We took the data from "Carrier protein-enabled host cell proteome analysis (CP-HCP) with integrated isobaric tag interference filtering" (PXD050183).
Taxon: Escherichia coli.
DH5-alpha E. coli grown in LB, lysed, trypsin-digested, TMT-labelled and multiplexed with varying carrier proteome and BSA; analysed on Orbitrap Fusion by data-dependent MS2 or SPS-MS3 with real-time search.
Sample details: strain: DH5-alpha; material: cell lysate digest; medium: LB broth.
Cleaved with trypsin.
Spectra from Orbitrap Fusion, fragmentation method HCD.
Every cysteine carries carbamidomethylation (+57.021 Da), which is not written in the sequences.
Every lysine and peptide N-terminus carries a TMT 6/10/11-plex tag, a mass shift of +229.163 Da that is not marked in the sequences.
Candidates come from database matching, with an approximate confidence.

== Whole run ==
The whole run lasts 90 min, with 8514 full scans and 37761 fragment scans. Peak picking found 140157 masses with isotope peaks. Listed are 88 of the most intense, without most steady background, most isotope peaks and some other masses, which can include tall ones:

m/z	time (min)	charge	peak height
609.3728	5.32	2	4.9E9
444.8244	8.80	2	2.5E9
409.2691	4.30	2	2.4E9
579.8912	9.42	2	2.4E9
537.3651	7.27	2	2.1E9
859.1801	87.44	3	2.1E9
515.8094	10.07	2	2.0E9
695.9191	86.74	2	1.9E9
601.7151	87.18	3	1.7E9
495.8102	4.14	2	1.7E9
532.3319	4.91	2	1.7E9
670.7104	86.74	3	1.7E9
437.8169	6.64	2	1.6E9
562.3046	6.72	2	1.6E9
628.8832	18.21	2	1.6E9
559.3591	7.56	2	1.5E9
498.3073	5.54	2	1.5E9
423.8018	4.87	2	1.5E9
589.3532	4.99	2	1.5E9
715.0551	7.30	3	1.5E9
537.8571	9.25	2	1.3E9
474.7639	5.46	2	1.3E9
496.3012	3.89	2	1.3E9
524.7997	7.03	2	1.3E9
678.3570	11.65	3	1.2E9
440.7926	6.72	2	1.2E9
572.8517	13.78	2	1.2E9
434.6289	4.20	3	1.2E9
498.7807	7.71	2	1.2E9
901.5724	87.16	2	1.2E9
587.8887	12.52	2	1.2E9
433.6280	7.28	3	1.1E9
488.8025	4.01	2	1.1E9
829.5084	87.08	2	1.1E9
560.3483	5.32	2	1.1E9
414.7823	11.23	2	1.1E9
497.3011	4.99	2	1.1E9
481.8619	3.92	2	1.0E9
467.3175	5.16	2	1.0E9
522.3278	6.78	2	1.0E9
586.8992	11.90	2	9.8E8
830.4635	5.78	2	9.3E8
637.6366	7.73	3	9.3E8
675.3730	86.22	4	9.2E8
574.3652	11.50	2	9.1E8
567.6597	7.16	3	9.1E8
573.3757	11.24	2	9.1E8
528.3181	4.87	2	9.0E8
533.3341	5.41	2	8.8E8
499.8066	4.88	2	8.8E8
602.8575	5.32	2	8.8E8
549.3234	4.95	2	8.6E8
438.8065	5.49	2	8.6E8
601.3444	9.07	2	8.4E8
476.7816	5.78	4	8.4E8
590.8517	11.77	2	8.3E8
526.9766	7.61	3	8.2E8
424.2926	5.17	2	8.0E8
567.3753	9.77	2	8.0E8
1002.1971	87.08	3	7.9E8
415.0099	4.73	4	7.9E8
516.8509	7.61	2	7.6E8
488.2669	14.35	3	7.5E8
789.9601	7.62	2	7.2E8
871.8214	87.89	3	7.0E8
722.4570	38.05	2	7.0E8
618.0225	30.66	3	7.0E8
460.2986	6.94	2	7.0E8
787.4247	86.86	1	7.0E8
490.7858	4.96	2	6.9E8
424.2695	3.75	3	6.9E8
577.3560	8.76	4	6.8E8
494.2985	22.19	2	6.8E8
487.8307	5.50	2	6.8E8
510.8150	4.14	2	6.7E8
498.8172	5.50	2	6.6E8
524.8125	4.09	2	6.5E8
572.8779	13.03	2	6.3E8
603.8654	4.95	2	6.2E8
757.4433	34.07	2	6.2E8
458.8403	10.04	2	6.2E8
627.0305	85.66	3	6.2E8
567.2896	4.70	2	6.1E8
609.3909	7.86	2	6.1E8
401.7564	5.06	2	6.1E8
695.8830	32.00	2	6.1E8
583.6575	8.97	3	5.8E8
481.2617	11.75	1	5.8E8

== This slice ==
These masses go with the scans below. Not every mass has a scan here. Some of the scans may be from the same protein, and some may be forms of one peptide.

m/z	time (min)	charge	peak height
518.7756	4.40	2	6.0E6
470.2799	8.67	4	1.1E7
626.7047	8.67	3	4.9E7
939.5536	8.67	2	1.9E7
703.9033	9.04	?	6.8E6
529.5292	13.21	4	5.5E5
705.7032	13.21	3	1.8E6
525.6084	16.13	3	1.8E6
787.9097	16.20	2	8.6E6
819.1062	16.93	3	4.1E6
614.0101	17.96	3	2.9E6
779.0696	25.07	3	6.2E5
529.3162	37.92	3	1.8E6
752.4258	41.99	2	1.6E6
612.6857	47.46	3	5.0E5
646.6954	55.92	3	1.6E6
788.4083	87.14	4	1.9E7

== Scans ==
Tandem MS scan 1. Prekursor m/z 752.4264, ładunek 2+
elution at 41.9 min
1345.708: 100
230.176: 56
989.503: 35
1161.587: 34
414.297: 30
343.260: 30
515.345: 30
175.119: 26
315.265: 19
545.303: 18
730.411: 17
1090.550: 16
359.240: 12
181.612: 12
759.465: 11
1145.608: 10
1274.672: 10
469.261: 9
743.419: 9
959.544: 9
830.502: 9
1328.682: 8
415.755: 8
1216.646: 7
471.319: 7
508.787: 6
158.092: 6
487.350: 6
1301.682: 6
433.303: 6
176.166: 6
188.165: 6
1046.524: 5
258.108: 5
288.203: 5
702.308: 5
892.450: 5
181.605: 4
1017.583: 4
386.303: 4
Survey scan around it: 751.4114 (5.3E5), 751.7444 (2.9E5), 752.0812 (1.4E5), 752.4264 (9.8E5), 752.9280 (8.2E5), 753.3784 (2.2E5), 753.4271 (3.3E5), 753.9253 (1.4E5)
Fragment assignments:
m/z 175.119: y1
m/z 288.203: y2
m/z 359.240: y3
m/z 545.303: y5
m/z 892.450: y8
m/z 989.503: y9
m/z 1090.550: y10
m/z 1161.587: y11
m/z 343.260: b1
m/z 414.297: b2
m/z 515.345: b3
m/z 759.465: b5
m/z 830.502: b6
m/z 959.544: b7
m/z 1145.608: b9
m/z 1216.646: b10
m/z 158.092: y1-17
m/z 315.265: a1
m/z 386.303: a2
m/z 487.350: a3
m/z 743.419: precursor-18^2
m/z 258.108: int(AEG)
Plausible peptides:
* LATPFAEGEALR (0.99)
Source protein: Uncharacterized protein YbiB (ybiB, P30177)

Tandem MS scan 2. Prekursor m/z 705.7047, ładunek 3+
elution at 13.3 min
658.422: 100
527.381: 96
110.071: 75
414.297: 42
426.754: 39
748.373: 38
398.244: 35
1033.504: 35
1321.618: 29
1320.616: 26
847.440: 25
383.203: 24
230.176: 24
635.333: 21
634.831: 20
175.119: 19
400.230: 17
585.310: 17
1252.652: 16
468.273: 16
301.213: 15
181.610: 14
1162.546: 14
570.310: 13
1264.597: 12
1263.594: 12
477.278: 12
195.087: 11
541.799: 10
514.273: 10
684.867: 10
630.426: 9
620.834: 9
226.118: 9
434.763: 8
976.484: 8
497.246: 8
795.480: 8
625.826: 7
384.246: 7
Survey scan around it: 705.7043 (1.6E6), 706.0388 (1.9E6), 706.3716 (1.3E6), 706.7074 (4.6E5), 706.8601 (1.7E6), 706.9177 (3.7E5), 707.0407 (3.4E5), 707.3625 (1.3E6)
Fragment assignments:
m/z 175.119: y1
m/z 400.230: y3
m/z 514.273: y4
m/z 585.310: y5
m/z 748.373: y6
m/z 847.440: y7
m/z 976.484: y8
m/z 1033.504: y9
m/z 1162.546: y10
m/z 1263.594: y11
m/z 1320.616: y12
m/z 301.213: b1
m/z 414.297: b2
m/z 527.381: b3
m/z 658.422: b4
m/z 795.480: b5
m/z 398.244: b5^2
m/z 426.754: b6^2
m/z 477.278: b7^2
m/z 541.799: b8^2
m/z 570.310: b9^2
m/z 634.831: b10^2
m/z 383.203: y3-17
m/z 497.246: y4-17
m/z 468.273: b7-18^2
m/z 625.826: b10-18^2
m/z 630.426: a4
m/z 195.087: int(HG)
m/z 226.118: int(PQ)
m/z 110.071: imm(H)
m/z 635.333: b10^2 M+1
m/z 1264.597: y11 M+1
m/z 1321.618: y12 M+1
Plausible peptides:
* ALLMHGTEGEVYANPQR (0.99)
Source protein: Uncharacterized protein YbiB (ybiB, P30177)

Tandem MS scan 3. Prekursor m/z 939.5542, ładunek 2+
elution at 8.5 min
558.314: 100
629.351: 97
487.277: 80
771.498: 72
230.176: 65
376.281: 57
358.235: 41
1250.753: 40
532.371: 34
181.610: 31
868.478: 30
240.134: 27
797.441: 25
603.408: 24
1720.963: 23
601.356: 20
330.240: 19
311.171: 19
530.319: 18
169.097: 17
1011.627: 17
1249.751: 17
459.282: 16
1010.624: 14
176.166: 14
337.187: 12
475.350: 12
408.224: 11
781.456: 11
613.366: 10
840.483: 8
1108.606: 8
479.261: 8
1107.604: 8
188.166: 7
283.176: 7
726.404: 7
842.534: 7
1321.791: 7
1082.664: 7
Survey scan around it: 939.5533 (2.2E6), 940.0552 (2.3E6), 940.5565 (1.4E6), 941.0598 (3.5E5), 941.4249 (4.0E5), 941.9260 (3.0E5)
Fragment assignments:
m/z 376.281: y1
m/z 475.350: y2
m/z 532.371: y3
m/z 603.408: y4
m/z 771.498: y6
m/z 842.534: y7
m/z 1010.624: y9
m/z 1249.751: y12
m/z 358.235: b1
m/z 487.277: b2
m/z 558.314: b3
m/z 629.351: b4
m/z 726.404: b5
m/z 797.441: b6
m/z 868.478: b7
m/z 1107.604: b10
m/z 330.240: a1
m/z 459.282: a2
m/z 530.319: a3
m/z 601.356: a4
m/z 840.483: a7
m/z 169.097: int(AP)
m/z 240.134: int(AAP)
m/z 311.171: int(AAPA)
m/z 1011.627: y9 M+1
m/z 1108.606: b10 M+1
Plausible peptides:
* QEAAPAAAPAPAAGVK (0.99)
Source protein: Dihydrolipoyllysine-residue acetyltransferase component of pyruvate dehydrogenase complex (aceF, P06959)

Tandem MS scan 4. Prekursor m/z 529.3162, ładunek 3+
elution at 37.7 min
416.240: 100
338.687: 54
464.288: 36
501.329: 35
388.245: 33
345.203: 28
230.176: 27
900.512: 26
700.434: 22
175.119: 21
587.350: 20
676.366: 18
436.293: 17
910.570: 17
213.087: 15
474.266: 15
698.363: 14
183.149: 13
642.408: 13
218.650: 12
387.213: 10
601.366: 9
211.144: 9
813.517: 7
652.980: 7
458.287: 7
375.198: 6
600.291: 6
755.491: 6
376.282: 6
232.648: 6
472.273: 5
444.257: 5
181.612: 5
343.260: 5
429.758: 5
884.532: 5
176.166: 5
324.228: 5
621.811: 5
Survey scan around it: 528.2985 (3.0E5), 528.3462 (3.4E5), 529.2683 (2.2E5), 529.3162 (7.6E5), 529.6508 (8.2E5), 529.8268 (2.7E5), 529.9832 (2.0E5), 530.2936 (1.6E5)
Fragment assignments:
m/z 175.119: y1
m/z 375.198: y3
m/z 474.266: y4
m/z 587.350: y5
m/z 700.434: y6
m/z 813.517: y7
m/z 910.570: y8
m/z 232.648: b2^2
m/z 676.366: b4
m/z 338.687: b4^2
m/z 387.213: b5^2
m/z 324.228: int(PLL)
Plausible peptides:
* PHPDPLLLVAER (0.99)
Source protein: Phosphoglycolate phosphatase (gph, P58422)

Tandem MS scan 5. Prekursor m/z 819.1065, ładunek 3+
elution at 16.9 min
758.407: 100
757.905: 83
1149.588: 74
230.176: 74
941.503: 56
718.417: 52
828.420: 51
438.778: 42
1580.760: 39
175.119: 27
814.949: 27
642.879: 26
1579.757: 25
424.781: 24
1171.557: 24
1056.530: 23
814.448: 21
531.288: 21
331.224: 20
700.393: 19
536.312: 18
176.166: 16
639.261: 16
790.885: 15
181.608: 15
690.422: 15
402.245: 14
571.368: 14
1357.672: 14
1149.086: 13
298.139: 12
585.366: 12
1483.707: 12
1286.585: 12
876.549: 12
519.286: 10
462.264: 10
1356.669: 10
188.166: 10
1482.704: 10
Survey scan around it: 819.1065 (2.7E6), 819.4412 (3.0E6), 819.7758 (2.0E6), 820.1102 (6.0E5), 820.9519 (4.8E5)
Fragment assignments:
m/z 175.119: y1
m/z 402.245: y3
m/z 531.288: y4
m/z 828.420: y7
m/z 941.503: y8
m/z 1056.530: y9
m/z 1171.557: y10
m/z 1286.585: y11
m/z 1482.704: y13
m/z 1579.757: y14
m/z 331.224: b1
m/z 462.264: b2
m/z 519.286: b3
m/z 876.549: b4
m/z 438.778: b4^2
m/z 585.366: b7^2
m/z 642.879: b8^2
m/z 700.393: b9^2
m/z 757.905: b10^2
m/z 814.448: b11^2
m/z 298.139: int(PAE)
m/z 639.261: int(PPVDDD)
m/z 758.407: b10^2 M+1
m/z 814.949: b11^2 M+1
m/z 1483.707: y13 M+1
m/z 1580.760: y14 M+1
Plausible peptides:
* TMGKPPVDDDIPAEEQVR (0.99)
Source protein: Phosphoglycolate phosphatase (gph, P58422)

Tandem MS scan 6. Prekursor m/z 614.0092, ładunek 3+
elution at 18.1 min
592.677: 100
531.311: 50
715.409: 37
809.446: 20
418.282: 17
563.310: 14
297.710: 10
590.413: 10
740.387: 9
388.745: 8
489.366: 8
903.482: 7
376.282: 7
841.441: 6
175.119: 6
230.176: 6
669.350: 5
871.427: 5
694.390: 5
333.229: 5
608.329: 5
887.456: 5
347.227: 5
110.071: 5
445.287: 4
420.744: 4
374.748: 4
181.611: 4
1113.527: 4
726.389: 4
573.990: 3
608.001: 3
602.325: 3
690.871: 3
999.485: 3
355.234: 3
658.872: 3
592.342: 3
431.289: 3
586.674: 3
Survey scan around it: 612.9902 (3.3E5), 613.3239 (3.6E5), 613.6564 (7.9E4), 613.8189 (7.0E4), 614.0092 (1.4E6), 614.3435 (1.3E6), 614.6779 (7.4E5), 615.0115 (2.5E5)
Fragment assignments:
m/z 376.282: y1
m/z 489.366: y2
m/z 590.413: y3
m/z 669.350: b3
m/z 740.387: b4
m/z 871.427: b5
m/z 999.485: b6
m/z 1113.527: b7
m/z 355.234: y4-18^2
m/z 608.001: precursor-18^3
m/z 608.329: precursor-17^3
m/z 110.071: imm(H)
Plausible peptides:
* FYEAMQNHTIK (0.90)
Source protein: Uncharacterized protein YbiB (ybiB, P30177)

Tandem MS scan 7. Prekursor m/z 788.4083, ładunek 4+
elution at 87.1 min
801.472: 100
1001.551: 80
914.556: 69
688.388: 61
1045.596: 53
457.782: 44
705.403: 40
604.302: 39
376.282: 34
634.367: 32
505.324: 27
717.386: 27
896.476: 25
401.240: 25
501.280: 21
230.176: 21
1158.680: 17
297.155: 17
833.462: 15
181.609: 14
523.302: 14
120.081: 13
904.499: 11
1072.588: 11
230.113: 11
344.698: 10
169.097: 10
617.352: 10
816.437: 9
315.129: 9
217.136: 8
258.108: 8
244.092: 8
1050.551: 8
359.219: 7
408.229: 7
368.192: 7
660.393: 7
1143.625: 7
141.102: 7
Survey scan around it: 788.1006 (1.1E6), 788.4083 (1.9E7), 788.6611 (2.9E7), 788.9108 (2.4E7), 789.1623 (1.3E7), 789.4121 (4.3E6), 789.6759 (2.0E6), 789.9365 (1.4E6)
Fragment assignments:
m/z 376.282: y1
m/z 505.324: y2
m/z 634.367: y3
m/z 705.403: y4
m/z 833.462: y5
m/z 904.499: y6
m/z 1001.551: y7
m/z 501.280: y7^2
m/z 1072.588: y8
m/z 1143.625: y9
m/z 617.352: b4
m/z 688.388: b5
m/z 801.472: b6
m/z 914.556: b7
m/z 1045.596: b8
m/z 1158.680: b9
m/z 816.437: y5-17
m/z 408.229: y5-18^2
m/z 660.393: a5
m/z 141.102: int(AP-28)
m/z 169.097: int(AP)
m/z 230.113: int(QT)
m/z 244.092: int(ADG)
m/z 258.108: int(AAD)
m/z 297.155: int(PAQ)
m/z 315.129: int(ADGA)
m/z 368.192: int(APAQ)
m/z 120.081: imm(F)
Plausible peptides:
* TQTGALIMIFDSADGAADAAPAQAEEK (0.99)
Source protein: Dihydrolipoyllysine-residue acetyltransferase component of pyruvate dehydrogenase complex (aceF, P06959)

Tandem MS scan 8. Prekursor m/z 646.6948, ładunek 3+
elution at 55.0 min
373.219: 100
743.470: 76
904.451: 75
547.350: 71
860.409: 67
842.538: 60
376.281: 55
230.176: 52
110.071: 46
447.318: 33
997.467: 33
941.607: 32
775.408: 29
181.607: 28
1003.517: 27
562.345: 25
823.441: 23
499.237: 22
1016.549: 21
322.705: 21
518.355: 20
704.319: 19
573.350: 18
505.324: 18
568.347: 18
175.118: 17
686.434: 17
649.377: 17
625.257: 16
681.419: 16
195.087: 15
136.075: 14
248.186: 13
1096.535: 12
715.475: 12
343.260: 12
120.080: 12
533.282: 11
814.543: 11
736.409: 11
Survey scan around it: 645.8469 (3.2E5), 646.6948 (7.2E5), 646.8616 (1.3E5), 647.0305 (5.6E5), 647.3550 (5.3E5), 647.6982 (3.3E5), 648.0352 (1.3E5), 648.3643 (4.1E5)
Fragment assignments:
m/z 175.118: y1
m/z 373.219: y3
m/z 704.319: y6
m/z 860.409: y8
m/z 997.467: y9
m/z 499.237: y9^2
m/z 1096.535: y10
m/z 743.470: b5
m/z 842.538: b6
m/z 941.607: b7
m/z 568.347: b9^2
m/z 814.543: a6
m/z 195.087: int(HG)
m/z 110.071: imm(H)
m/z 120.080: imm(F)
Plausible peptides:
* LGFPVVVHGVSEDPTR (0.99)
Source protein: Uncharacterized protein YbiB (ybiB, P30177)

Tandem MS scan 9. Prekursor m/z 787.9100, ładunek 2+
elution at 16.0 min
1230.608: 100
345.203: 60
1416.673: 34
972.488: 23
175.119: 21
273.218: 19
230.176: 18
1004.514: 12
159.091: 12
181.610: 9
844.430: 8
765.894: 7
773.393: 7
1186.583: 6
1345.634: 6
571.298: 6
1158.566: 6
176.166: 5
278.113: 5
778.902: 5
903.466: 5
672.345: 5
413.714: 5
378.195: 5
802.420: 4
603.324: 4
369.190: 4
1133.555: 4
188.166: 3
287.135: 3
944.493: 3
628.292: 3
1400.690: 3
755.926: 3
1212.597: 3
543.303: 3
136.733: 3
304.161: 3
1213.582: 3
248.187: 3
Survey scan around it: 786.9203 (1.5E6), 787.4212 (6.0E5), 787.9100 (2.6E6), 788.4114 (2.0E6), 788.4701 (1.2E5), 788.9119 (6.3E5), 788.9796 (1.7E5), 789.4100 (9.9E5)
Fragment assignments:
m/z 175.119: y1
m/z 304.161: y2
m/z 603.324: y4
m/z 802.420: y6
m/z 903.466: y7
m/z 1004.514: y8
m/z 1133.555: y9
m/z 1230.608: y10
m/z 345.203: b1
m/z 571.298: b3
m/z 672.345: b4
m/z 773.393: b5
m/z 844.430: b6
m/z 972.488: b7
m/z 1158.566: b8
m/z 1400.690: b10
m/z 287.135: y2-17
m/z 1212.597: y10-18
m/z 1213.582: y10-17
m/z 543.303: a3
m/z 944.493: a7
m/z 778.902: precursor-18^2
m/z 628.292: int(PETTAQ)
m/z 159.091: imm(W)
Plausible peptides:
* DPETTAQWIER (0.99)
Source protein: Uncharacterized protein YbiB (ybiB, P30177)

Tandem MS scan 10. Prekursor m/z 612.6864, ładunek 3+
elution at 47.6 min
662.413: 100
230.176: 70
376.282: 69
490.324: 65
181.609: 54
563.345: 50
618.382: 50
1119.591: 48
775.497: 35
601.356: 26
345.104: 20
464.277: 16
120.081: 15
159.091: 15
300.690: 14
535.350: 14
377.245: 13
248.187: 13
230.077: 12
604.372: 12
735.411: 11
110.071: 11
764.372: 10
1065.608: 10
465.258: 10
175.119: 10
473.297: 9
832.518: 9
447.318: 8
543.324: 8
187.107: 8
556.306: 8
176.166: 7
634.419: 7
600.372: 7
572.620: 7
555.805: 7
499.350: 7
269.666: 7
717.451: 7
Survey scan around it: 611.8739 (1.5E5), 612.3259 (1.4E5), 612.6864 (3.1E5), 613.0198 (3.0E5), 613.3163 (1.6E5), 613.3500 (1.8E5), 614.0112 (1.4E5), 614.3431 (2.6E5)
Fragment assignments:
m/z 376.282: y1
m/z 490.324: y2
m/z 618.382: y3
m/z 717.451: y4
m/z 377.245: b1
m/z 464.277: b2
m/z 563.345: b3
m/z 662.413: b4
m/z 775.497: b5
m/z 832.518: b6
m/z 1119.591: b9
m/z 473.297: y2-17
m/z 600.372: y3-18
m/z 601.356: y3-17
m/z 465.258: y6-18^2
m/z 535.350: a3
m/z 634.419: a4
m/z 187.107: int(SV)
m/z 230.077: int(GGD)
m/z 120.081: imm(F)
Plausible peptides:
* FSVVIGGDDVQNK (0.99)
Source protein: Phosphoglycolate phosphatase (gph, P58422)

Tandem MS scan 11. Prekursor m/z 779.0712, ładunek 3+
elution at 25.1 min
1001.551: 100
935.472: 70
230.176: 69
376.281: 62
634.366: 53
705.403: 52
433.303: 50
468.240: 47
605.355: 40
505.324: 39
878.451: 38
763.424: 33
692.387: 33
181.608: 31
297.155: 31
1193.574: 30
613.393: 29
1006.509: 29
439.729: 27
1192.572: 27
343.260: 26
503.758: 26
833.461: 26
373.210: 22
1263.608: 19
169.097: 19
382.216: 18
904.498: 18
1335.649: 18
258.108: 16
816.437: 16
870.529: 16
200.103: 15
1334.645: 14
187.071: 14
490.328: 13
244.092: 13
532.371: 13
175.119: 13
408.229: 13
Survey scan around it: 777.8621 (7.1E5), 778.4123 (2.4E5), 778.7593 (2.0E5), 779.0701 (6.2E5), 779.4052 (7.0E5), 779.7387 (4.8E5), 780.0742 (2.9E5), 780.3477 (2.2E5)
Relative to scan 7, the neutral mass is about 815.41 Da lighter. The peaks in common include scan 7's y1, y2, y3, y4, y5, y6 and y7. Shifted by that mass: scan 7's b9 to 343.260 (b1 here).
Fragment assignments:
m/z 376.281: y1
m/z 505.324: y2
m/z 634.366: y3
m/z 705.403: y4
m/z 833.461: y5
m/z 904.498: y6
m/z 1001.551: y7
m/z 343.260: b1
m/z 490.328: b2
m/z 605.355: b3
m/z 692.387: b4
m/z 763.424: b5
m/z 878.451: b6
m/z 935.472: b7
m/z 1006.509: b8
m/z 1192.572: b10
m/z 1263.608: b11
m/z 1334.645: b12
m/z 816.437: y5-17
m/z 408.229: y5-18^2
m/z 169.097: int(AP)
m/z 187.071: int(AD)
m/z 200.103: int(AQ)
m/z 244.092: int(ADG)
m/z 258.108: int(AAD)
m/z 297.155: int(PAQ)
m/z 1193.574: b10 M+1
m/z 1335.649: b12 M+1
Plausible peptides:
* IFDSADGAADAAPAQAEEK (0.99)
Source protein: Dihydrolipoyllysine-residue acetyltransferase component of pyruvate dehydrogenase complex (aceF, P06959)

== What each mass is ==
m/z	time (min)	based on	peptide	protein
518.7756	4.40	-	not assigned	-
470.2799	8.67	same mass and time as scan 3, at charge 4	QEAAPAAAPAPAAGVK	aceF
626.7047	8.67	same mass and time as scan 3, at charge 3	QEAAPAAAPAPAAGVK	aceF
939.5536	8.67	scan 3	QEAAPAAAPAPAAGVK	aceF
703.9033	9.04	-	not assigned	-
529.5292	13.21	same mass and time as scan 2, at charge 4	ALLMHGTEGEVYANPQR	ybiB
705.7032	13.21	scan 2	ALLMHGTEGEVYANPQR	ybiB
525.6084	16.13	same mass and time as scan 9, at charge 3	DPETTAQWIER	ybiB
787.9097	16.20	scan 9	DPETTAQWIER	ybiB
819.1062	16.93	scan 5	TMGKPPVDDDIPAEEQVR	gph
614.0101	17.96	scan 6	FYEAMQNHTIK	ybiB
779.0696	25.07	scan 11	IFDSADGAADAAPAQAEEK	aceF
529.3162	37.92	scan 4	PHPDPLLLVAER	gph
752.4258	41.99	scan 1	LATPFAEGEALR	ybiB
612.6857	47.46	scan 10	FSVVIGGDDVQNK	gph
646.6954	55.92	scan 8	LGFPVVVHGVSEDPTR	ybiB
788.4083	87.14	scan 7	TQTGALIMIFDSADGAADAAPAQAEEK	aceF

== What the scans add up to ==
- Scans 1, 2, 6, 8 and 9: 5 peptides of Uncharacterized protein YbiB (ybiB, P30177). These scans cover residues 62-72, 108-123, 187-198, 222-238 and 270-280 of its 320 residues.
- Scans 3, 7 and 11: 3 peptides of Dihydrolipoyllysine-residue acetyltransferase component of pyruvate dehydrogenase complex (aceF, P06959). These scans cover residues 65-91 and 192-207 of its 630 residues.
- Scans 4, 5 and 10: 3 peptides of Phosphoglycolate phosphatase (gph, P58422). These scans cover residues 75-92, 154-166 and 168-179 of its 252 residues.